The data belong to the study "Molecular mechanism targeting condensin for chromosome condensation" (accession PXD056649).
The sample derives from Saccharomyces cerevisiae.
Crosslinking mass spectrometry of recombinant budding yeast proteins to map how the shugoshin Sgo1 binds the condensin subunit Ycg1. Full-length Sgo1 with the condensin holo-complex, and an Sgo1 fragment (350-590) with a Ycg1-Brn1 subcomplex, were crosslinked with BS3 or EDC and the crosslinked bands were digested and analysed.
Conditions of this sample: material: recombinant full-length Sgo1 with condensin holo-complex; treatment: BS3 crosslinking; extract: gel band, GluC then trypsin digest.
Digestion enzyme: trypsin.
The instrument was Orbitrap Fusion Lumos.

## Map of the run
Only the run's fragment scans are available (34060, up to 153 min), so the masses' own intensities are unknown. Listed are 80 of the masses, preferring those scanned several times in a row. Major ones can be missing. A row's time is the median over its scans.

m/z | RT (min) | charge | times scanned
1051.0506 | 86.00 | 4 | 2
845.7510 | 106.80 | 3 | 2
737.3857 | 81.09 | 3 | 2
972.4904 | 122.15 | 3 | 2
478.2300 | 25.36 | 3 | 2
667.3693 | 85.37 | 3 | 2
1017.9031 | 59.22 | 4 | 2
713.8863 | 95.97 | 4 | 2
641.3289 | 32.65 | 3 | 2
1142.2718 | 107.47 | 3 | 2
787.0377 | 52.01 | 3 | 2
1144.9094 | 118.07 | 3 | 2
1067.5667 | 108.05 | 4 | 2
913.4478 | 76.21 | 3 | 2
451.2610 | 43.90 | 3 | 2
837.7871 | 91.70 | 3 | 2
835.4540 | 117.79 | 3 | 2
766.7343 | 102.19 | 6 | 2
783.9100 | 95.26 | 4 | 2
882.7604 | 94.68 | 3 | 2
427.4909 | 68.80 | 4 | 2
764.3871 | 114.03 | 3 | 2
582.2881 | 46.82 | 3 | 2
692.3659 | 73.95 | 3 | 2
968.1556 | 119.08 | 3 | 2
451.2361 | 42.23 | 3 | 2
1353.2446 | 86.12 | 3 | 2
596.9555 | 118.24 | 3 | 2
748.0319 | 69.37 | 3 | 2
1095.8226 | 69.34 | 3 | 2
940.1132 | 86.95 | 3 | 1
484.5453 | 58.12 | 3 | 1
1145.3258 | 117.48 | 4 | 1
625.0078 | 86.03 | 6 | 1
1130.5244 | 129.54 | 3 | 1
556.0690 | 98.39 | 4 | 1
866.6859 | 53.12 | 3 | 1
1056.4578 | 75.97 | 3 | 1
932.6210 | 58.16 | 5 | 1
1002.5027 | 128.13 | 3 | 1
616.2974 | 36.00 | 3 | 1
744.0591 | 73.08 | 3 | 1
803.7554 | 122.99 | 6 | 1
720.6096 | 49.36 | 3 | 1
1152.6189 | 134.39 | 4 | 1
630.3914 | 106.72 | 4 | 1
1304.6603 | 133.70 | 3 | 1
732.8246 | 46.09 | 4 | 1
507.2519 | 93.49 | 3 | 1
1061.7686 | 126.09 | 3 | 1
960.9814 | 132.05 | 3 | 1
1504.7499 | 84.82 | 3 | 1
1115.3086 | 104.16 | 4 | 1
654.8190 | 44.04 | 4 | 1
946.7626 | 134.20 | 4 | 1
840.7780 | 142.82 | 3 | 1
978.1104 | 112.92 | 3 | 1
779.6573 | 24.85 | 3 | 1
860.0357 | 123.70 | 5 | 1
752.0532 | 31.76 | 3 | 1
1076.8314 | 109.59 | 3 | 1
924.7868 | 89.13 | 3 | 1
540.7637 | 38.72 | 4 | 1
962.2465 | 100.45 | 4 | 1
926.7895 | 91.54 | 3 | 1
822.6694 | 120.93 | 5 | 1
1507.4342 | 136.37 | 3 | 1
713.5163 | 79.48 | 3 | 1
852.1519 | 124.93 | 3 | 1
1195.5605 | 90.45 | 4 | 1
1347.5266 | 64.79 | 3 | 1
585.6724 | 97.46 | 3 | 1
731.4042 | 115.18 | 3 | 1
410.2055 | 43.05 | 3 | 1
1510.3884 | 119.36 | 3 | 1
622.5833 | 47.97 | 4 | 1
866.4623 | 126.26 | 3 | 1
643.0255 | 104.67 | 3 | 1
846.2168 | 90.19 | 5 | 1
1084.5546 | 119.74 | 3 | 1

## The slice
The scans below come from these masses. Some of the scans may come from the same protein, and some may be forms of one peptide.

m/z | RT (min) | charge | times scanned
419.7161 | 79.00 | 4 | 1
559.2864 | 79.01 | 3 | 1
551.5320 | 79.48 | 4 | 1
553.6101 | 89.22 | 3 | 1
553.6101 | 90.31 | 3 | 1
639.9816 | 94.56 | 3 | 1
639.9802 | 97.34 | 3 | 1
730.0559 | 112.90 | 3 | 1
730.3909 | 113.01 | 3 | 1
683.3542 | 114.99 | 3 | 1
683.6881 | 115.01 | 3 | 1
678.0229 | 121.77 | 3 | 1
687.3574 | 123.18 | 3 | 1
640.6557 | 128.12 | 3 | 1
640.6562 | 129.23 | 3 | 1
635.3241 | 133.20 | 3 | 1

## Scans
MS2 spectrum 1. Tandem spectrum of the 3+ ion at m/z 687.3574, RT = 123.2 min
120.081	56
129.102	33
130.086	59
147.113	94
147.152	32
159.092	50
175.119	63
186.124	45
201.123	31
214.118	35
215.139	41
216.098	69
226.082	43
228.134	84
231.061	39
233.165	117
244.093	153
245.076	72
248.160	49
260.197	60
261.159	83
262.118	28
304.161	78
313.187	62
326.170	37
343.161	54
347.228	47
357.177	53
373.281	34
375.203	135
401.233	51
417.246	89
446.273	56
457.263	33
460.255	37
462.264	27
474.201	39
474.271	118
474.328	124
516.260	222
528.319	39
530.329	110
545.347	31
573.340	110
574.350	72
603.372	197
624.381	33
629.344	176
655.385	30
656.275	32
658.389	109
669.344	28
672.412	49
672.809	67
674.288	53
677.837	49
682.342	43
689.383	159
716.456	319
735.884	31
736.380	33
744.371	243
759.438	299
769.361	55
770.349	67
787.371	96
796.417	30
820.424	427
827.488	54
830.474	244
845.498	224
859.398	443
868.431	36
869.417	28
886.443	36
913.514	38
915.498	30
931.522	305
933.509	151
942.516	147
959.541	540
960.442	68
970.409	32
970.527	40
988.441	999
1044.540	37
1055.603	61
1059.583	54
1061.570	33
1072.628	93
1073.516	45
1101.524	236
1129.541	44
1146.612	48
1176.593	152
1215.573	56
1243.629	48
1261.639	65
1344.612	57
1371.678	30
Fragment ions: y1-H2O at 129.10, y1-NH3 at 130.09, y1 at 147.11, b3^2 at 201.12, internal TL at 215.14, internal NE-CO at 216.10, internal NE-H2O at 226.08, internal LN at 228.13, internal DD at 231.06, internal NE at 244.09, internal DE at 245.08, y2 at 260.20, internal ELN at 357.18, y3 at 373.28, b3 at 401.23, internal LETL at 457.26, y4 at 474.33, b4 at 516.26, y5 at 603.37, b5 at 629.34, b11^2 at 672.81, y6 at 716.46, b6 at 744.37, y7-H2O at 827.49, y7 at 845.50, b7 at 859.40, y8-NH3 at 942.52, y8 at 959.54, a8 at 960.44, b8 at 988.44, y9-NH3 at 1055.60, y9 at 1072.63, b9 at 1101.52, b10 at 1215.57, b11 at 1344.61
Interpretation: RLMDIDDELNELETLIK
Confidence: 99%
Next best: nothing close
Source protein: Structural maintenance of chromosomes protein 2 (SMC2, P38989)
Another precursor seems to contribute: LFNVVVQDSQTATQLLER (3+, m/z 687.71): y1 at 175.12, b2 at 261.16, y2 at 304.16, b3 at 375.20, y3 at 417.25, b4 at 474.27, y4 at 530.33, b5 at 573.34, y5 at 658.39, b6 at 672.41, y6 at 759.44, y7 at 830.47, b8 at 915.50, y8 at 931.52, y9 at 1059.58, y10 at 1146.61, y11 at 1261.64

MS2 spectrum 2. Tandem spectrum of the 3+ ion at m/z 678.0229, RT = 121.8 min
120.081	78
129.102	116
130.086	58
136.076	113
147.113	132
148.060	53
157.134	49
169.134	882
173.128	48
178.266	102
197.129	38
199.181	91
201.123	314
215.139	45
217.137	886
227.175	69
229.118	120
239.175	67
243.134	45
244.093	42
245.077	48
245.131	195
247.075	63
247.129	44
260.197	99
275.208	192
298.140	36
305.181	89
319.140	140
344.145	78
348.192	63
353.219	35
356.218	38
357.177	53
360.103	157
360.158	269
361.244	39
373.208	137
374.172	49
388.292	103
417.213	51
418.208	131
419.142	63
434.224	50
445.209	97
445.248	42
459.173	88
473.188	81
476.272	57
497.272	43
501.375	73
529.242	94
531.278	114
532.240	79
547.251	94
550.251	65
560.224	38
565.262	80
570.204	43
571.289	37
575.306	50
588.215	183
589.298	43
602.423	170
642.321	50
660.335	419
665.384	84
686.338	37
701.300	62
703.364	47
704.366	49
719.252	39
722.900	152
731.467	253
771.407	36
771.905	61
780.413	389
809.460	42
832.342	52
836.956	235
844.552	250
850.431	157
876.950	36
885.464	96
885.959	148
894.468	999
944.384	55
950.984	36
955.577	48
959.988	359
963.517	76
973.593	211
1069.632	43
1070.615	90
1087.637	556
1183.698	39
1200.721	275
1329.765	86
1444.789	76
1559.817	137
Fragment ions: y1-H2O at 129.10, y1-NH3 at 130.09, y1 at 147.11, internal TL-H2O at 197.13, internal LI-CO at 199.18, internal DI-CO at 201.12, internal TL at 215.14, a2 at 217.14, internal LI at 227.18, internal DI at 229.12, internal EL at 243.13, internal NE at 244.09, internal DE at 245.08, b2 at 245.13, internal MD at 247.08, y2 at 275.21, internal DID at 344.15, internal ELN at 357.18, internal DDE at 360.10, b3 at 360.16, y3 at 388.29, internal DIDD at 459.17, internal IDDE at 473.19, y4 at 501.38, y5 at 602.42, y11^2 at 665.38, y12^2 at 722.90, y6 at 731.47, y13-H2O^2 at 771.41, y13-NH3^2 at 771.91, y13^2 at 780.41, b7 at 832.34, y14^2 at 836.96, y7 at 844.55, y15-H2O^2 at 885.46, y15-NH3^2 at 885.96, y15^2 at 894.47, y16-H2O^2 at 950.98, y8-H2O at 955.58, y16^2 at 959.99, y8 at 973.59, y9-H2O at 1069.63, y9-NH3 at 1070.62, y9 at 1087.64, y10-NH3 at 1183.70, y10 at 1200.72, y11 at 1329.77, y12 at 1444.79, y13 at 1559.82
Interpretation: LMDIDDELNELETLIKK
Confidence: 99%
Next best: nothing close
Source protein: Structural maintenance of chromosomes protein 2 (SMC2, P38989)

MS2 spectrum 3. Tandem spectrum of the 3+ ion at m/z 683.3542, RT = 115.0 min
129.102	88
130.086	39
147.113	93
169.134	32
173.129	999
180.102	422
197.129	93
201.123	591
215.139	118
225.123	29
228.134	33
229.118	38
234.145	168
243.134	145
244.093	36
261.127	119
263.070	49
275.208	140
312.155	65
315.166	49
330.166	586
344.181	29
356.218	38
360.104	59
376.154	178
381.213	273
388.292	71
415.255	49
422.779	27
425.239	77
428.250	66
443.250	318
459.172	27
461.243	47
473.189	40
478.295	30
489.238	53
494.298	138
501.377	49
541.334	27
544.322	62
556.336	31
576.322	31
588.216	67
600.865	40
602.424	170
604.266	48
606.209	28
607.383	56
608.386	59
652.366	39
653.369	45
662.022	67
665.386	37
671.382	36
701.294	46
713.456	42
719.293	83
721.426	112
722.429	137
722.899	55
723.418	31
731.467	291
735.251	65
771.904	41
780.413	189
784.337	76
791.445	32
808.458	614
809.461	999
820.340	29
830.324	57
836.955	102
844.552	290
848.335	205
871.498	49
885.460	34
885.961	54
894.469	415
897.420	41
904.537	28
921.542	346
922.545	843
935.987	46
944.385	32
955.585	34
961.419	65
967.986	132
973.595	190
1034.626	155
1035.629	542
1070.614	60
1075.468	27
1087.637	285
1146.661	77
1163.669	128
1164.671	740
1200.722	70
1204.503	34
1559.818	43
Relative to scan 2, the neutral mass is about 15.99 Da heavier. Shared peaks include that scan's y9, y10, y11^2, y12^2, y13, y13^2, y14^2 and y15^2. Shifted by that mass, divided by the ion's charge: scan 2's b2 to 261.13, b3 to 376.15, b7 to 848.34, y16^2 to 967.99.
Fragment ions: y1-H2O at 129.10, y1-NH3 at 130.09, y1 at 147.11, b2-CH4SO at 197.13, b2 at 261.13, y2 at 275.21, b3-CH4SO at 312.16, internal LET at 344.18, internal DDE at 360.10, b3 at 376.15, y3 at 388.29, y7^2 at 422.78, b4-CH4SO at 425.24, internal DIDD at 459.17, a4 at 461.24, internal IDDE at 473.19, y8-H2O^2 at 478.30, b4 at 489.24, y4 at 501.38, y9^2 at 544.32, y10^2 at 600.87, y5 at 602.42, b5 at 604.27, parent-CH4SO^3 at 662.02, y11^2 at 665.39, y6-H2O at 713.46, b6 at 719.29, y12^2 at 722.90, y6 at 731.47, y13-NH3^2 at 771.90, y13^2 at 780.41, b7-CH4SO at 784.34, a7 at 820.34, b7-H2O at 830.32, y14^2 at 836.96, y7 at 844.55, b7 at 848.34, y15-H2O^2 at 885.46, y15-NH3^2 at 885.96, y15^2 at 894.47, b8-CH4SO at 897.42, y16-CH4SO^2 at 935.99, y8-H2O at 955.59, b8 at 961.42, y16^2 at 967.99, y8 at 973.60, y9-NH3 at 1070.61, b9 at 1075.47, y9 at 1087.64, y10 at 1200.72, b10 at 1204.50, y13 at 1559.82
Interpretation: LM[+15.9949]DIDDELNELETLIKK
Confidence: 99%
Next best: nothing close
Source protein: Structural maintenance of chromosomes protein 2 (SMC2, P38989)

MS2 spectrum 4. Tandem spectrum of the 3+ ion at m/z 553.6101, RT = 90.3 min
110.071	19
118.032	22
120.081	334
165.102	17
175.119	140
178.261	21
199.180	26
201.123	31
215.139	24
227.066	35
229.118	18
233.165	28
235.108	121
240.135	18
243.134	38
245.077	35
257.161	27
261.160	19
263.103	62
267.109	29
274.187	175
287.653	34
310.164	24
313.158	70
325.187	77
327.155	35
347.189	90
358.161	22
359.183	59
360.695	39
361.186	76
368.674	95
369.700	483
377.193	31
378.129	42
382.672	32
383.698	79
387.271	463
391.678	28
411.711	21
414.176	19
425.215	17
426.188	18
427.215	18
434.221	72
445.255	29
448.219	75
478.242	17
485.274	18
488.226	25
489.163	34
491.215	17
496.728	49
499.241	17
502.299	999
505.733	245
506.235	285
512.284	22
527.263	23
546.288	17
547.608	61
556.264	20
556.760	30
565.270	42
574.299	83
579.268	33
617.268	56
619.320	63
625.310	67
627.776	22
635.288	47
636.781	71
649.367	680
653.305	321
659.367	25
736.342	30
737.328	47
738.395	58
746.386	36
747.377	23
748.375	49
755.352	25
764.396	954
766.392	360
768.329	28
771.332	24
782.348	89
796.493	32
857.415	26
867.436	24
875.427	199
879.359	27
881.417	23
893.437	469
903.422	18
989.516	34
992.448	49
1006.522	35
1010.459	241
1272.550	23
Fragment ions: immonium H at 110.07, immonium F at 120.08, y1 at 175.12, internal DL-CO at 201.12, internal LE-CO at 215.14, internal ED-H2O at 227.07, internal DL at 229.12, internal FL-CO at 233.17, internal DF-CO at 235.11, b2 at 240.14, internal LE at 243.13, internal ED at 245.08, y2-NH3 at 257.16, internal FL at 261.16, internal DF at 263.10, internal HE at 267.11, y2 at 274.19, y5^2 at 325.19, b5^2 at 327.16, internal LED at 358.16, b3-H2O at 359.18, b3 at 377.19, internal DFD at 378.13, b6^2 at 383.70, y3 at 387.27, internal HEF at 414.18, b7^2 at 448.22, a4 at 478.24, y4-NH3 at 485.27, b4-H2O at 488.23, internal DFDL at 491.22, b8-H2O^2 at 496.73, y4 at 502.30, b8^2 at 505.73, b4 at 506.24, internal HEFL at 527.26, parent-H2O^3 at 547.61, b9^2 at 579.27, a5 at 625.31, b10-H2O^2 at 627.78, b5-H2O at 635.29, b10^2 at 636.78, y5 at 649.37, b5 at 653.31, a6 at 738.40, y6-H2O at 746.39, b6-H2O at 748.38, y6 at 764.40, b6 at 766.39, y7-H2O at 875.43, y7 at 893.44, b8-H2O at 992.45, y8 at 1006.52, b8 at 1010.46, b10 at 1272.55
Interpretation: [-17.0265]-QKHEFLEDFDLVR
Confidence: 99%
Next best: nothing close
Source protein: Structural maintenance of chromosomes protein 2 (SMC2, P38989)

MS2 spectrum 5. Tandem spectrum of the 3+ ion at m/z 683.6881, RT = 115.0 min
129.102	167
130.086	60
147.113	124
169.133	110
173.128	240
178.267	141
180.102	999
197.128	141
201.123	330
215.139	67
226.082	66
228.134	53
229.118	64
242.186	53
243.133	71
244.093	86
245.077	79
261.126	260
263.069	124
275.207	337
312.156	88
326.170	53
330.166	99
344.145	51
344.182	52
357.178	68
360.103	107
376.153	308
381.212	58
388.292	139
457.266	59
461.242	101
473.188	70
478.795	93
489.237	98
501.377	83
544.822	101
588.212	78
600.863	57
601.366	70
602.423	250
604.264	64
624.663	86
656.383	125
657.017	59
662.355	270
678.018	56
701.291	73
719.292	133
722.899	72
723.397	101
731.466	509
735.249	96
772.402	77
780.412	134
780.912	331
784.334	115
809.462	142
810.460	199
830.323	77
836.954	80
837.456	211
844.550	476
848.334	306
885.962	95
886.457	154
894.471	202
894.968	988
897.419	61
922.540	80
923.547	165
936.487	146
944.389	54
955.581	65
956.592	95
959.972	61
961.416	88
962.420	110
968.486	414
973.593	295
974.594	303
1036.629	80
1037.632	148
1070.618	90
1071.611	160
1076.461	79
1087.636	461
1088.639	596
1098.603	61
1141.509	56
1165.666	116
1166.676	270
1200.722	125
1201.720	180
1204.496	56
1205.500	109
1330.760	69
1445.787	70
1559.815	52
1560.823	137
Fragment ions: y1-H2O at 129.10, y1-NH3 at 130.09, y1 at 147.11, b2-CH4SO at 197.13, b2 at 261.13, y2 at 275.21, b3-CH4SO at 312.16, internal LET-H2O at 326.17, internal DID at 344.15, internal LET at 344.18, internal ELN at 357.18, internal DDE at 360.10, b3 at 376.15, y3 at 388.29, internal LETL at 457.27, a4 at 461.24, internal IDDE at 473.19, b4 at 489.24, y4 at 501.38, y10^2 at 600.86, y10^2 M+1 at 601.37, y5 at 602.42, b5 at 604.26, y11-H2O^2 at 656.38, b6 at 719.29, y12^2 at 722.90, y12^2 M+1 at 723.40, y6 at 731.47, y13^2 at 780.41, y13^2 M+1 at 780.91, b7-CH4SO at 784.33, b7-H2O at 830.32, y14^2 at 836.95, y14^2 M+1 at 837.46, y7 at 844.55, b7 at 848.33, y15-NH3^2 at 885.96, y15-NH3^2 M+1 at 886.46, y15^2 at 894.47, y15^2 M+1 at 894.97, b8-CH4SO at 897.42, y8-H2O at 955.58, y8-H2O M+1 at 956.59, b8 at 961.42, b8 M+1 at 962.42, y8 at 973.59, y8 M+1 at 974.59, y9-NH3 at 1070.62, y9 at 1087.64, y9 M+1 at 1088.64, y10 at 1200.72, y10 M+1 at 1201.72, b10 at 1204.50, b10 M+1 at 1205.50, y13 at 1559.82, y13 M+1 at 1560.82
Interpretation: LM[+15.9949]DIDDELNELETLIKK via the M+1 peak
Confidence: 99%
Next best: nothing close
Source protein: Structural maintenance of chromosomes protein 2 (SMC2, P38989)

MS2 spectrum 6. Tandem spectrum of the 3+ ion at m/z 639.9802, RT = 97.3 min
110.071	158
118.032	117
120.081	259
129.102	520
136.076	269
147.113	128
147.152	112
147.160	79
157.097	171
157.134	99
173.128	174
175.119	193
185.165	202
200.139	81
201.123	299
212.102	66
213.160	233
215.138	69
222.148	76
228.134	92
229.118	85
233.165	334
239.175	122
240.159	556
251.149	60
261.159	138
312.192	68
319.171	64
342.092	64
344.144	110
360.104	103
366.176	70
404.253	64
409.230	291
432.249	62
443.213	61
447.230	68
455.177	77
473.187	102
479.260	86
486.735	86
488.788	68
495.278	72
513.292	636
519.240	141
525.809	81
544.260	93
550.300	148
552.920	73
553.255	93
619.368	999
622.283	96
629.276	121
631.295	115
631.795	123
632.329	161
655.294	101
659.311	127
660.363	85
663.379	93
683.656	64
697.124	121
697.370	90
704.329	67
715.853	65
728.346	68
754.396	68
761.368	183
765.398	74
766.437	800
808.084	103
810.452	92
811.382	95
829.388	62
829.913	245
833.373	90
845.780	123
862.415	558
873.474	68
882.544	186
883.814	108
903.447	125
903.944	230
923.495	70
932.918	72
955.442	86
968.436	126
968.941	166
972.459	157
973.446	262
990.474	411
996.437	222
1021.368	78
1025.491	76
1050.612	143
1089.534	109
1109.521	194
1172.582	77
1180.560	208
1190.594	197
Fragment ions: a2 at 129.10, y1 at 147.11, b2 at 157.10, internal EDD-H2O at 342.09, internal VED at 344.14, internal EDD at 360.10, internal DDLV at 443.21, internal EDDL at 473.19, y8-H2O^2 at 486.74, y4 at 519.24, b6 at 629.28, y5 at 632.33, b7 at 728.35, y6 at 761.37, b8-H2O at 811.38, b8 at 829.39, y7 at 862.42, y8-H2O at 972.46, y8-NH3 at 973.45, y8 at 990.47, y9 at 1089.53, y10-H2O at 1172.58, y10 at 1190.59
Interpretation: GVEDDLVTVQTELNEEK
Confidence: 99%
Next best: nothing close
Source protein: Structural maintenance of chromosomes protein 2 (SMC2, P38989)

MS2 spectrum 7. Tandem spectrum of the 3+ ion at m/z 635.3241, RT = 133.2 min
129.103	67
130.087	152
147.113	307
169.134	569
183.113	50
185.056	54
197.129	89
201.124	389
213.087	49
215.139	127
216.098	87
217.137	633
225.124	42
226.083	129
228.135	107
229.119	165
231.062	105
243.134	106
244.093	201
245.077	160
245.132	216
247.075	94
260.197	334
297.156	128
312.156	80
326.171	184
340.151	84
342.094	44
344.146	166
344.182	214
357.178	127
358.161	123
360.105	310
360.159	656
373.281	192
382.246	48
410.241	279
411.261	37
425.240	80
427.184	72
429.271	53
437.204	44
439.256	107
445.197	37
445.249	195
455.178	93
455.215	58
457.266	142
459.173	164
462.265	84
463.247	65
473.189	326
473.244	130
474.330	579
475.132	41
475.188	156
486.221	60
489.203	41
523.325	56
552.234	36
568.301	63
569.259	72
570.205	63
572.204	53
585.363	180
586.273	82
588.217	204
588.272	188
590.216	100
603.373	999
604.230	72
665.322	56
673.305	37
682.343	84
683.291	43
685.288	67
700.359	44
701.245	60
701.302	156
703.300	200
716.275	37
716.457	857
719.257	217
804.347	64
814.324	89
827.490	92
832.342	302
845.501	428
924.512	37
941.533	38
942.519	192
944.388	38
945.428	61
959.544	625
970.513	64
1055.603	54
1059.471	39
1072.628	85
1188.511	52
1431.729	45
Against scan 2, the neutral mass is about 128.10 Da lighter. Shared peaks include scan 2's b2, b3, b7 and y1. Moved by the same mass: scan 2's y3 to 260.20 (y2 here), y4 to 373.28 (y3 here), y5 to 474.33 (y4 here), y6 to 603.37 (y5 here), y7 to 716.46 (y6 here).
Fragment ions: y1-H2O at 129.10, y1-NH3 at 130.09, y1 at 147.11, internal TL-H2O at 197.13, internal DI-CO at 201.12, internal TL at 215.14, internal NE-CO at 216.10, a2 at 217.14, internal EL-H2O at 225.12, internal NE-H2O at 226.08, internal LN at 228.14, internal DI at 229.12, internal DD at 231.06, internal EL at 243.13, internal NE at 244.09, internal DE at 245.08, b2 at 245.13, internal MD at 247.08, y2 at 260.20, internal LET-H2O at 326.17, internal DEL-H2O at 340.15, internal DDE-H2O at 342.09, internal DID at 344.15, internal LET at 344.18, internal ELN at 357.18, internal DEL at 358.16, internal DDE at 360.11, b3 at 360.16, y3 at 373.28, a4 at 445.25, internal LETL at 457.27, internal DIDD at 459.17, internal IDDE at 473.19, b4 at 473.24, y4 at 474.33, internal MDID at 475.19, internal ELNE at 486.22, y5-H2O at 585.36, b5 at 588.27, y5 at 603.37, b6-H2O at 685.29, b6 at 703.30, y6 at 716.46, a7 at 804.35, b7-H2O at 814.32, y7-H2O at 827.49, b7 at 832.34, y7 at 845.50, y8-H2O at 941.53, y8-NH3 at 942.52, b8 at 945.43, y8 at 959.54, y9-NH3 at 1055.60, b9 at 1059.47, y9 at 1072.63, b10 at 1188.51, y12 at 1431.73
Interpretation: LMDIDDELNELETLIK
Confidence: 99%
Next best: nothing close
Source protein: Structural maintenance of chromosomes protein 2 (SMC2, P38989)

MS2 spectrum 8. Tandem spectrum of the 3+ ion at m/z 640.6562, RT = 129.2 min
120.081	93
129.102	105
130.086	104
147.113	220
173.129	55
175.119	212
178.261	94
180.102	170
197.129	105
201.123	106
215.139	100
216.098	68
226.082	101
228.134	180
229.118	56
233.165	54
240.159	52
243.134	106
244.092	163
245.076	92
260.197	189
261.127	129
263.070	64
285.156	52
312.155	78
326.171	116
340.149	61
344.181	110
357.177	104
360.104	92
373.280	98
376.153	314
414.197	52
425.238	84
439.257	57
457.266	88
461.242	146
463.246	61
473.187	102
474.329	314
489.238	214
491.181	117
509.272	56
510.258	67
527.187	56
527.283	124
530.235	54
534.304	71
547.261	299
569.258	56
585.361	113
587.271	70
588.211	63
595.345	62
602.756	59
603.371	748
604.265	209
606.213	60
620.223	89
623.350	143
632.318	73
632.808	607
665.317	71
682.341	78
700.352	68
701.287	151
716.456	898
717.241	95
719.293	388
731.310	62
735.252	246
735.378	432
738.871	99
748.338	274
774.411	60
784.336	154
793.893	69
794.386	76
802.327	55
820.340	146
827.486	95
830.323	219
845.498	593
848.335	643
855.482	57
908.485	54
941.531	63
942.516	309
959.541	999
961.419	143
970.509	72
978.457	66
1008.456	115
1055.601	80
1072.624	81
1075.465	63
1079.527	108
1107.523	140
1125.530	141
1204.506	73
Relative to scan 7, this peptide measures about 16.00 Da heavier. Recurring here: scan 7's y2, y3, y4, y5, y6, y7, y8 and y9. Moved by the same mass: scan 7's b2 to 261.13, b3 to 376.15, b4 to 489.24, b5 to 604.27, b6 to 719.29.
Fragment ions: y1-H2O at 129.10, y1-NH3 at 130.09, y1 at 147.11, b2-CH4SO at 197.13, internal DI-CO at 201.12, internal TL at 215.14, internal NE-CO at 216.10, internal NE-H2O at 226.08, internal LN at 228.13, internal DI at 229.12, internal EL at 243.13, internal NE at 244.09, internal DE at 245.08, y2 at 260.20, b2 at 261.13, internal M[+15.9949]D at 263.07, b3-CH4SO at 312.16, internal LET-H2O at 326.17, internal LET at 344.18, internal ELN at 357.18, internal DDE at 360.10, y3 at 373.28, b3 at 376.15, b4-CH4SO at 425.24, internal LETL at 457.27, a4 at 461.24, internal IDDE at 473.19, y4 at 474.33, b4 at 489.24, internal M[+15.9949]DID at 491.18, y5-H2O at 585.36, y5 at 603.37, b5 at 604.27, b6-H2O at 701.29, y6 at 716.46, b6 at 719.29, b7-CH4SO at 784.34, a7 at 820.34, y7-H2O at 827.49, b7-H2O at 830.32, y7 at 845.50, b7 at 848.34, y8-H2O at 941.53, y8-NH3 at 942.52, y8 at 959.54, b8 at 961.42, y9-NH3 at 1055.60, y9 at 1072.62, b9 at 1075.47, b10 at 1204.51
Interpretation: LM[+15.9949]DIDDELNELETLIK
Confidence: 99%
Next best: nothing close
Source protein: Structural maintenance of chromosomes protein 2 (SMC2, P38989)

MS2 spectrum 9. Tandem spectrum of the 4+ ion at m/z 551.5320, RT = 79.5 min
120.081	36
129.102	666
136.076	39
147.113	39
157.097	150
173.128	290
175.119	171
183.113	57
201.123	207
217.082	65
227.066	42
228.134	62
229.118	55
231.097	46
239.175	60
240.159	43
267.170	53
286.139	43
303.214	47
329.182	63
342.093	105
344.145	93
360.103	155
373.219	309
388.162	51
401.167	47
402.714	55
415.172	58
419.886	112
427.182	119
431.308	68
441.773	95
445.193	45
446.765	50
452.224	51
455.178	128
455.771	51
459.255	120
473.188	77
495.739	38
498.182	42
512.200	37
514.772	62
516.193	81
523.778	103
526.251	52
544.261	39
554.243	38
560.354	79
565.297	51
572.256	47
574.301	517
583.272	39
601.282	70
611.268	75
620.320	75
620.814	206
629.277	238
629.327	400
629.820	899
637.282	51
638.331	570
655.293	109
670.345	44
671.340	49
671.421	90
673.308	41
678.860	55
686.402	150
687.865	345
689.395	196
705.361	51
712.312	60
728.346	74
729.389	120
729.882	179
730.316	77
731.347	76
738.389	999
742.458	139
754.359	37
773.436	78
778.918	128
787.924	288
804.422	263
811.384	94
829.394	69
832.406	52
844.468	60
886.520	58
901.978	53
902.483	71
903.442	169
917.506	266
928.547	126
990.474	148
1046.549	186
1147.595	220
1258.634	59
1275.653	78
Against scan 6, the neutral mass is about 285.18 Da heavier. Shared peaks include scan 6's b2, b6, b7 and b8. Moved by the same mass: that scan's y4 to 804.42 (y6 here), y5 to 917.51 (y7 here), y6 to 1046.55 (y8 here), y7 to 1147.60 (y9 here), y8 to 1275.65 (y10 here).
Fragment ions: a2 at 129.10, b2 at 157.10, internal VT-CO at 173.13, y1 at 175.12, internal VT-H2O at 183.11, internal VT at 201.12, internal VQ at 228.13, internal VE at 229.12, internal TE at 231.10, b3 at 286.14, y2 at 303.21, internal TVQ at 329.18, internal EDD-H2O at 342.09, internal VED at 344.15, internal EDD at 360.10, b4 at 401.17, y6^2 at 402.71, y3 at 431.31, y7^2 at 459.26, internal EDDL at 473.19, b5-H2O at 498.18, y8-H2O^2 at 514.77, b5 at 516.19, y8^2 at 523.78, y4 at 560.35, y9-H2O^2 at 565.30, y9^2 at 574.30, a6 at 601.28, b6-H2O at 611.27, b6 at 629.28, y10-H2O^2 at 629.33, y10-NH3^2 at 629.82, y10^2 at 638.33, y11-H2O^2 at 678.86, y11^2 at 687.87, y5 at 689.40, b7 at 728.35, y12-H2O^2 at 729.39, y12-NH3^2 at 729.88, y12^2 at 738.39, y13-H2O^2 at 778.92, y13^2 at 787.92, y6 at 804.42, b8-H2O at 811.38, b8 at 829.39, y14^2 at 844.47, y15^2 at 901.98, y15^2 M+1 at 902.48, y7 at 917.51, y8 at 1046.55, y9 at 1147.60, y10-NH3 at 1258.63, y10 at 1275.65
Interpretation: GVEDDLVTVQTELN[+0.9840]EEKKR
Confidence: 99%
Next best: nothing close
Source protein: Structural maintenance of chromosomes protein 2 (SMC2, P38989)

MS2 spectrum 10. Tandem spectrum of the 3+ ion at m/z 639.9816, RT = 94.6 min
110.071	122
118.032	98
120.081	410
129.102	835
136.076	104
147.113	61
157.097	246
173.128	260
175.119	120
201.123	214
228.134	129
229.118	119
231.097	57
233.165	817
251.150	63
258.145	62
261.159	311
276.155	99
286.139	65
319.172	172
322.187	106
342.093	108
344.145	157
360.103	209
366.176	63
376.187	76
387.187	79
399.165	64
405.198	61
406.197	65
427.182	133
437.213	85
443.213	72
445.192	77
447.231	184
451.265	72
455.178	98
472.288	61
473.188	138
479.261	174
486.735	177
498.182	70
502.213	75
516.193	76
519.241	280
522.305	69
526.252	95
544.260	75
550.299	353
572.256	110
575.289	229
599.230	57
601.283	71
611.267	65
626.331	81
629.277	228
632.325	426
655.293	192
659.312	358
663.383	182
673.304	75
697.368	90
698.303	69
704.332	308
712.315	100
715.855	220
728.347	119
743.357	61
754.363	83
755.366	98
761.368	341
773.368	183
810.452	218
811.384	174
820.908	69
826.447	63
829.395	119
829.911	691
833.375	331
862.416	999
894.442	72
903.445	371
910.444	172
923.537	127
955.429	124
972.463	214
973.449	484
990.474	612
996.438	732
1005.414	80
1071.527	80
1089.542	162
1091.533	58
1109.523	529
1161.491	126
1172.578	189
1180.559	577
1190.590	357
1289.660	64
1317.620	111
The same precursor as scan 6, but 3 min earlier. Shared peaks include scan 6's y1, y4, y5, y6, y7, y8, y9 and y10.
Fragment ions: a2 at 129.10, y1 at 147.11, b2 at 157.10, a3 at 258.15, y2 at 276.16, b3 at 286.14, internal EDD-H2O at 342.09, internal VED at 344.15, internal EDD at 360.10, y3-H2O at 387.19, y3 at 405.20, internal DDLV at 443.21, internal EDDL at 473.19, y8-H2O^2 at 486.74, b5-H2O at 498.18, y4-NH3 at 502.21, b5 at 516.19, y4 at 519.24, a6 at 601.28, b6-H2O at 611.27, b6 at 629.28, y5 at 632.33, b7 at 728.35, y6-H2O at 743.36, y6 at 761.37, b8-H2O at 811.38, b8 at 829.40, y7 at 862.42, b9-H2O at 910.44, y8-H2O at 972.46, y8-NH3 at 973.45, y8 at 990.47, y9-H2O at 1071.53, y9 at 1089.54, y10-H2O at 1172.58, y10 at 1190.59, y11 at 1289.66
Interpretation: GVEDDLVTVQTELNEEK
Confidence: 99%
Next best: nothing close
Source protein: Structural maintenance of chromosomes protein 2 (SMC2, P38989)

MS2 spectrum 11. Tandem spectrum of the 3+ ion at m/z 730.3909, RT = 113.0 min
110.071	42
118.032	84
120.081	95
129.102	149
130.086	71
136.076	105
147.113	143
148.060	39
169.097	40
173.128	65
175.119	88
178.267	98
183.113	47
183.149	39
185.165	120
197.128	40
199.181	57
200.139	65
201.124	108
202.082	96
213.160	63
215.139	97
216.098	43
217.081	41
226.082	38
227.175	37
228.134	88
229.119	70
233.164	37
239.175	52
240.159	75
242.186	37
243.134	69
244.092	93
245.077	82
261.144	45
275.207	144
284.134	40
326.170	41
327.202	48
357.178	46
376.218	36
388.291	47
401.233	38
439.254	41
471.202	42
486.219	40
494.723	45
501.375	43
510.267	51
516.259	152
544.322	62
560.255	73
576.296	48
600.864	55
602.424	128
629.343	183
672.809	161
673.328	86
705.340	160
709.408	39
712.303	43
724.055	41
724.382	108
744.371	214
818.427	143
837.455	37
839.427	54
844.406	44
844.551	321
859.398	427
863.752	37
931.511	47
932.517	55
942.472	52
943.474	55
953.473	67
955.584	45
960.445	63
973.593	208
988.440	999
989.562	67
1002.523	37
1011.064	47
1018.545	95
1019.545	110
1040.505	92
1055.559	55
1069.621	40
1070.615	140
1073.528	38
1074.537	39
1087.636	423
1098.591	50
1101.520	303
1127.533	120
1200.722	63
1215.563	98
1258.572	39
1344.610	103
Fragment ions: y1-H2O at 129.10, y1-NH3 at 130.09, y1 at 147.11, internal TL-H2O at 197.13, internal LI-CO at 199.18, internal LN-CO at 200.14, internal DI-CO at 201.12, internal TL at 215.14, internal NE-CO at 216.10, internal DE-CO at 217.08, internal NE-H2O at 226.08, internal LI at 227.18, internal LN at 228.13, internal DI at 229.12, internal IK at 242.19, internal EL at 243.13, internal NE at 244.09, internal DE at 245.08, y2 at 275.21, internal ELN at 357.18, y3 at 388.29, b3 at 401.23, internal ELNE at 486.22, b8^2 at 494.72, y4 at 501.38, b4 at 516.26, y9^2 at 544.32, y10^2 at 600.86, y5 at 602.42, b5 at 629.34, b11^2 at 672.81, parent-H2O^3 at 724.06, parent-NH3^3 at 724.38, b6 at 744.37, y7 at 844.55, b7 at 859.40, y8-H2O at 955.58, a8 at 960.45, y8 at 973.59, b8 at 988.44, y9-H2O at 1069.62, y9-NH3 at 1070.62, a9 at 1073.53, a9 M+1 at 1074.54, y9 at 1087.64, b9 at 1101.52, y10 at 1200.72, b10 at 1215.56, b11 at 1344.61
Interpretation: RLMDIDDELNELETLIKK via the M+1 peak
Confidence: 99%
Next best: nothing close
Source protein: Structural maintenance of chromosomes protein 2 (SMC2, P38989)

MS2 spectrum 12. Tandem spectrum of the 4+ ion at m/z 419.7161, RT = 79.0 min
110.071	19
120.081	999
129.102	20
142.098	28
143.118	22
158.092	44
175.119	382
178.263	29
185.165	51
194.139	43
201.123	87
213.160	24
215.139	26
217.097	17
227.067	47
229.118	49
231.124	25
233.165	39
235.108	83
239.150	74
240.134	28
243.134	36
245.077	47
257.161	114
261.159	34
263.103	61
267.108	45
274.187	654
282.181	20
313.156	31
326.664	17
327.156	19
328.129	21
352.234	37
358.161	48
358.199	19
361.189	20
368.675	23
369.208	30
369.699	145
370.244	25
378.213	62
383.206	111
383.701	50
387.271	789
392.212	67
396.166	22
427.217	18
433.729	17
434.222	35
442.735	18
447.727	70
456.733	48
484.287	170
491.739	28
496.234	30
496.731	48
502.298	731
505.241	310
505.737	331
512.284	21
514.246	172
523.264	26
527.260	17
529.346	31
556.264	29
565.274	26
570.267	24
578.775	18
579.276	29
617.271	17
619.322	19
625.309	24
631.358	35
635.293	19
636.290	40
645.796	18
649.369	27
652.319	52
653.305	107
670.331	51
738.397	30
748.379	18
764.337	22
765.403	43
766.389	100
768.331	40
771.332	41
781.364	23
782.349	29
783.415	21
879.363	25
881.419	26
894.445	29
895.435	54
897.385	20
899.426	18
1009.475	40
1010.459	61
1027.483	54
Against scan 4, this peptide measures about 17.03 Da heavier. The peaks in common include scan 4's y1, y2, y3, y4 and y5. Shifted by that mass, divided by the ion's charge: that scan's b2 to 257.16, b4 to 523.26, b5 to 670.33, b6 to 783.42, b6^2 to 392.21.
Fragment ions: immonium H at 110.07, b2-H2O^2 at 120.08, y1-NH3 at 158.09, y1 at 175.12, internal LV-CO at 185.17, y3^2 at 194.14, internal DL-CO at 201.12, internal LV at 213.16, internal LE-CO at 215.14, internal ED-H2O at 227.07, internal DL at 229.12, internal FL-CO at 233.17, internal DF-CO at 235.11, b2-H2O at 239.15, b2-NH3 at 240.13, internal LE at 243.13, internal ED at 245.08, b2 at 257.16, internal FL at 261.16, internal DF at 263.10, internal HE at 267.11, y2 at 274.19, b5-H2O^2 at 326.66, b5-NH3^2 at 327.16, internal LED at 358.16, y3-NH3 at 370.24, b6-H2O^2 at 383.21, b6-NH3^2 at 383.70, y3 at 387.27, b6^2 at 392.21, b7-H2O^2 at 447.73, b7^2 at 456.73, y4-H2O at 484.29, y4 at 502.30, b8-H2O^2 at 505.24, b8-NH3^2 at 505.74, b8^2 at 514.25, b4 at 523.26, internal HEFL at 527.26, b9-H2O^2 at 578.78, y5-H2O at 631.36, b10-H2O^2 at 636.29, y5 at 649.37, b5-H2O at 652.32, b5-NH3 at 653.31, b5 at 670.33, b6-H2O at 765.40, b6-NH3 at 766.39, b6 at 783.42, b7-H2O at 894.45, b7-NH3 at 895.44, b8-H2O at 1009.48, b8-NH3 at 1010.46, b8 at 1027.48
Interpretation: QKHEFLEDFDLVR
Confidence: 99%
Next best: nothing close
Source protein: Structural maintenance of chromosomes protein 2 (SMC2, P38989)

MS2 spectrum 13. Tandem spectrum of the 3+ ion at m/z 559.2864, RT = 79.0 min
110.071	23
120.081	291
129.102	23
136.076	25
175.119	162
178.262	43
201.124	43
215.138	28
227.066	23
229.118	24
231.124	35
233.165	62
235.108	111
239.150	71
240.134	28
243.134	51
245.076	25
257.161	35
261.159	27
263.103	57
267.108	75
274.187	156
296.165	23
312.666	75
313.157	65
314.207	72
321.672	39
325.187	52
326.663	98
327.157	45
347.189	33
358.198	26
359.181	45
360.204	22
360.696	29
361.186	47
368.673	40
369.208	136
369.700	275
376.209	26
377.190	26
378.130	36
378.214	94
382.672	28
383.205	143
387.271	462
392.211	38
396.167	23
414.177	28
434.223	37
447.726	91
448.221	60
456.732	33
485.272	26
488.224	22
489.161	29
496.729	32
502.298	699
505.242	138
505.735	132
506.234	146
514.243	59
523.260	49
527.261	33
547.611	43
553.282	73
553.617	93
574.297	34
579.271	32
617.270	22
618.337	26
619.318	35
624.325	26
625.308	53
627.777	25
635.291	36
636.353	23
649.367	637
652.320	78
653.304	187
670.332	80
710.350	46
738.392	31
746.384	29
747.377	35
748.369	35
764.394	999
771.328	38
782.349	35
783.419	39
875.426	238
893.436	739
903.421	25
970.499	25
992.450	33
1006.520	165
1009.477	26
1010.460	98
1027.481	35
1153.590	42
Same neutral mass as scan 12, at another charge and at about the same time. Recurring here: scan 12's b7^2, b8, b8^2, y1, y2, y3, y4 and y5.
Fragment ions: immonium H at 110.07, b2-H2O^2 at 120.08, y1 at 175.12, internal DL-CO at 201.12, internal LE-CO at 215.14, internal ED-H2O at 227.07, internal DL at 229.12, internal FL-CO at 233.17, internal DF-CO at 235.11, b2-H2O at 239.15, b2-NH3 at 240.13, internal LE at 243.13, internal ED at 245.08, b2 at 257.16, internal FL at 261.16, internal DF at 263.10, internal HE at 267.11, y2 at 274.19, y5^2 at 325.19, b5-H2O^2 at 326.66, b5-NH3^2 at 327.16, b3-H2O at 376.21, b3-NH3 at 377.19, internal DFD at 378.13, b6-H2O^2 at 383.21, y3 at 387.27, b6^2 at 392.21, internal HEF-H2O at 396.17, internal HEF at 414.18, b7-H2O^2 at 447.73, b7-NH3^2 at 448.22, b7^2 at 456.73, y4-NH3 at 485.27, y4 at 502.30, b8-NH3^2 at 505.74, b4-NH3 at 506.23, b8^2 at 514.24, b4 at 523.26, internal HEFL at 527.26, parent-H2O^3 at 553.28, parent-H2O^3 M+1 at 553.62, b9-NH3^2 at 579.27, y5 at 649.37, b5-H2O at 652.32, b5-NH3 at 653.30, b5 at 670.33, y11^2 at 710.35, y6-H2O at 746.38, y6 at 764.39, b6 at 783.42, y7-H2O at 875.43, y7 at 893.44, y8 at 1006.52, b8-H2O at 1009.48, b8-NH3 at 1010.46, b8 at 1027.48, y9 at 1153.59
Interpretation: QKHEFLEDFDLVR
Confidence: 99%
Next best: nothing close
Source protein: Structural maintenance of chromosomes protein 2 (SMC2, P38989)

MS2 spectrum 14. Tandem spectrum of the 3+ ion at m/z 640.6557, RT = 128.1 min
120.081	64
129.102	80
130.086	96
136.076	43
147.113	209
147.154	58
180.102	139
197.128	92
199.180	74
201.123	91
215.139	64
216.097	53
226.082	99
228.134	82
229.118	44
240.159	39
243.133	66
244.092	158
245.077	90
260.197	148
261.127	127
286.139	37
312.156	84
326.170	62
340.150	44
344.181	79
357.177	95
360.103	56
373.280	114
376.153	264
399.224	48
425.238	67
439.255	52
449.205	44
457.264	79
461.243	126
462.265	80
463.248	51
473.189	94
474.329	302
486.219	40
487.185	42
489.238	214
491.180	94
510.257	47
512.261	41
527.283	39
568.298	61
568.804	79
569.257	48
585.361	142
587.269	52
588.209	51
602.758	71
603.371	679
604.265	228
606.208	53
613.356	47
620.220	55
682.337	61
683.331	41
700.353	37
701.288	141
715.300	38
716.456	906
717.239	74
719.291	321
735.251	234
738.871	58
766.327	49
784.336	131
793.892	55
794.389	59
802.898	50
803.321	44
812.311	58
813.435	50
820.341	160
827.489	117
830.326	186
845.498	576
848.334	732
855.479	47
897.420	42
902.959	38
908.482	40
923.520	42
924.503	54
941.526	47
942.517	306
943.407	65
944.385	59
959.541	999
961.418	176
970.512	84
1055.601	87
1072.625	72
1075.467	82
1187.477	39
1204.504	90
The same precursor as scan 8. The peaks in common include that scan's y2, y3, y4, y5, y6, y7, y8 and y9.
Fragment ions: y1-H2O at 129.10, y1-NH3 at 130.09, y1 at 147.11, b2-CH4SO at 197.13, internal DI-CO at 201.12, internal TL at 215.14, internal NE-CO at 216.10, internal NE-H2O at 226.08, internal LN at 228.13, internal DI at 229.12, internal EL at 243.13, internal NE at 244.09, internal DE at 245.08, y2 at 260.20, b2 at 261.13, b3-CH4SO at 312.16, internal LET-H2O at 326.17, internal LET at 344.18, internal ELN at 357.18, internal DDE at 360.10, y3 at 373.28, b3 at 376.15, b4-CH4SO at 425.24, internal LETL at 457.26, a4 at 461.24, internal IDDE at 473.19, y4 at 474.33, internal ELNE at 486.22, b4 at 489.24, internal M[+15.9949]DID at 491.18, y5-H2O at 585.36, y5 at 603.37, b5 at 604.27, b6-H2O at 701.29, y6 at 716.46, b6 at 719.29, b7-CH4SO at 784.34, a7 at 820.34, y7-H2O at 827.49, b7-H2O at 830.33, y7 at 845.50, b7 at 848.33, b8-CH4SO at 897.42, y8-H2O at 941.53, y8-NH3 at 942.52, b8-H2O at 943.41, y8 at 959.54, b8 at 961.42, y9-NH3 at 1055.60, y9 at 1072.63, b9 at 1075.47, b10-NH3 at 1187.48, b10 at 1204.50
Interpretation: LM[+15.9949]DIDDELNELETLIK
Confidence: 99%
Next best: nothing close
Source protein: Structural maintenance of chromosomes protein 2 (SMC2, P38989)

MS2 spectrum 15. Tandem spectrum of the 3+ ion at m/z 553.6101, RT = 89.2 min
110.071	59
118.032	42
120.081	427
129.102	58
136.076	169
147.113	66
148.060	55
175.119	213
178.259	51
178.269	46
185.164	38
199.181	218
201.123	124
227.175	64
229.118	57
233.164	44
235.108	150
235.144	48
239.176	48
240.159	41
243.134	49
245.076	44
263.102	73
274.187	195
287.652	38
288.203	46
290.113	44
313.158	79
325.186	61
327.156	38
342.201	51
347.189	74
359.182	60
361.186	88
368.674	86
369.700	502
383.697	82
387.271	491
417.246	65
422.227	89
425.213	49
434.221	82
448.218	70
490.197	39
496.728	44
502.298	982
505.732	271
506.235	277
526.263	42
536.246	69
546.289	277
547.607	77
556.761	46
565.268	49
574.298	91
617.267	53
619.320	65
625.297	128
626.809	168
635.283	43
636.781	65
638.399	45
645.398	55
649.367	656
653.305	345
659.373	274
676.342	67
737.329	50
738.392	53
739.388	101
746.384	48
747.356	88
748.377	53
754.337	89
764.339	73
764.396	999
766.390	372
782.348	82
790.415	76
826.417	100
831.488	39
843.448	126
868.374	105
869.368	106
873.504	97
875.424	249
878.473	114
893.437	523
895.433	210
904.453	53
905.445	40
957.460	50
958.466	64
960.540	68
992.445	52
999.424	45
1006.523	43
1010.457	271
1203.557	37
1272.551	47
The same precursor as scan 4. Shared peaks include that scan's y2, y3, y4, y5, y5^2, y6, y7 and y8.
Fragment ions: immonium H at 110.07, immonium F at 120.08, y1 at 175.12, internal DL-CO at 201.12, internal DL at 229.12, internal DF-CO at 235.11, internal LE at 243.13, internal ED at 245.08, internal DF at 263.10, y2 at 274.19, y5^2 at 325.19, b5^2 at 327.16, b3-H2O at 359.18, b6^2 at 383.70, y3 at 387.27, b7^2 at 448.22, b8-H2O^2 at 496.73, y4 at 502.30, b8^2 at 505.73, b4 at 506.24, parent-H2O^3 at 547.61, b10^2 at 636.78, y5 at 649.37, b5 at 653.31, a6 at 738.39, y6-H2O at 746.38, b6-H2O at 748.38, y6 at 764.40, b6 at 766.39, y7-H2O at 875.42, y7 at 893.44, b7 at 895.43, b8-H2O at 992.45, y8 at 1006.52, b8 at 1010.46, b10 at 1272.55
Interpretation: [-17.0265]-QKHEFLEDFDLVR
Confidence: 99%
Next best: nothing close
Source protein: Structural maintenance of chromosomes protein 2 (SMC2, P38989)

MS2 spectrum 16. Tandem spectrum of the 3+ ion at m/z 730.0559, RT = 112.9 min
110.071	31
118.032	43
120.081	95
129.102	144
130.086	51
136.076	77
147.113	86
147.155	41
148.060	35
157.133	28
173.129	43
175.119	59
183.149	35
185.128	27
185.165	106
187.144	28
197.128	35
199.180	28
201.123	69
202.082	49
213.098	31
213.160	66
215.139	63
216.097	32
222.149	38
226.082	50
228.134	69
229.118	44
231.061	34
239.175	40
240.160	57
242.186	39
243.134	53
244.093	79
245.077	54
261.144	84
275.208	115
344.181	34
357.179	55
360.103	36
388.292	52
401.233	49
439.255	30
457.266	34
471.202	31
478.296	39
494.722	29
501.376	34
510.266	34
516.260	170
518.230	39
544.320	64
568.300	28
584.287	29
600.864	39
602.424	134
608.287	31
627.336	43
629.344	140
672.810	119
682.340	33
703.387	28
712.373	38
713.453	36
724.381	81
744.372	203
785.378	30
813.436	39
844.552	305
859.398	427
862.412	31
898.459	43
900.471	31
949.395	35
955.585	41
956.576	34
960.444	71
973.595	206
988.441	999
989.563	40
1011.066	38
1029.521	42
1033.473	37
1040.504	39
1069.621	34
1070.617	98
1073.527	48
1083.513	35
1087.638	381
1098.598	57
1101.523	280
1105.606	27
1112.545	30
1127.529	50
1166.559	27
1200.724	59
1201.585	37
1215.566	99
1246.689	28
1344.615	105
Relative to scan 1, this peptide measures about 128.10 Da heavier. Recurring here: that scan's b6, b7, b8, b9, b10, b11, b11^2 and y1. Moved by the same mass: that scan's y2 to 388.29 (y3 here), y3 to 501.38 (y4 here), y4 to 602.42 (y5 here), y6 to 844.55 (y7 here), y7 to 973.60 (y8 here).
Fragment ions: y1-H2O at 129.10, y1-NH3 at 130.09, y1 at 147.11, internal TL-CO at 187.14, internal TL-H2O at 197.13, b3^2 at 201.12, internal TL at 215.14, internal NE-CO at 216.10, internal NE-H2O at 226.08, internal LN at 228.13, internal DI at 229.12, internal DD at 231.06, internal IK at 242.19, internal EL at 243.13, internal NE at 244.09, internal DE at 245.08, y2 at 275.21, internal LET at 344.18, internal ELN at 357.18, internal DDE at 360.10, y3 at 388.29, b3 at 401.23, internal LETL at 457.27, y8-H2O^2 at 478.30, b8^2 at 494.72, y4 at 501.38, b4 at 516.26, y9^2 at 544.32, y10^2 at 600.86, y5 at 602.42, b10^2 at 608.29, b5 at 629.34, b11^2 at 672.81, y6-H2O at 713.45, parent-NH3^3 at 724.38, b6 at 744.37, y7 at 844.55, b7 at 859.40, y8-H2O at 955.59, y8-NH3 at 956.58, a8 at 960.44, y8 at 973.60, b8 at 988.44, y9-H2O at 1069.62, y9-NH3 at 1070.62, a9 at 1073.53, b9-H2O at 1083.51, y9 at 1087.64, b9 at 1101.52, y10 at 1200.72, b10 at 1215.57, b11 at 1344.62
Interpretation: RLMDIDDELNELETLIKK
Confidence: 99%
Next best: nothing close
Source protein: Structural maintenance of chromosomes protein 2 (SMC2, P38989)

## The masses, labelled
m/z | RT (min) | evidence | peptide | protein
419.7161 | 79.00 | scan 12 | QKHEFLEDFDLVR | SMC2
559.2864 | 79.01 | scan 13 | QKHEFLEDFDLVR | SMC2
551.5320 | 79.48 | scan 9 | GVEDDLVTVQTELN[+0.9840]EEKKR | SMC2
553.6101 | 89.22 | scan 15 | [-17.0265]-QKHEFLEDFDLVR | SMC2
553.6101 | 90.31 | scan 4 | [-17.0265]-QKHEFLEDFDLVR | SMC2
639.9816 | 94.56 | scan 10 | GVEDDLVTVQTELNEEK | SMC2
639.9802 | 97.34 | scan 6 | GVEDDLVTVQTELNEEK | SMC2
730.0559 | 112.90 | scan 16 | RLMDIDDELNELETLIKK | SMC2
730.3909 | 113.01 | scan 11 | RLMDIDDELNELETLIKK via the M+1 peak | SMC2
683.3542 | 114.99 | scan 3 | LM[+15.9949]DIDDELNELETLIKK | SMC2
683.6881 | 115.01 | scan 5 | LM[+15.9949]DIDDELNELETLIKK via the M+1 peak | SMC2
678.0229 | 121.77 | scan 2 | LMDIDDELNELETLIKK | SMC2
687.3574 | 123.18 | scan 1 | RLMDIDDELNELETLIK | SMC2
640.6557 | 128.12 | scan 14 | LM[+15.9949]DIDDELNELETLIK | SMC2
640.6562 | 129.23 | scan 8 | LM[+15.9949]DIDDELNELETLIK | SMC2
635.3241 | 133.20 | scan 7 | LMDIDDELNELETLIK | SMC2

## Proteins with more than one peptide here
- Scans 1, 2, 3, 4, 5, 6, 7, 8, 9, 10, 11, 12, 13, 14, 15 and 16: 7 peptides of Structural maintenance of chromosomes protein 2 (SMC2, P38989). These scans cover residues 865-900 and 938-950 of its 1170 residues.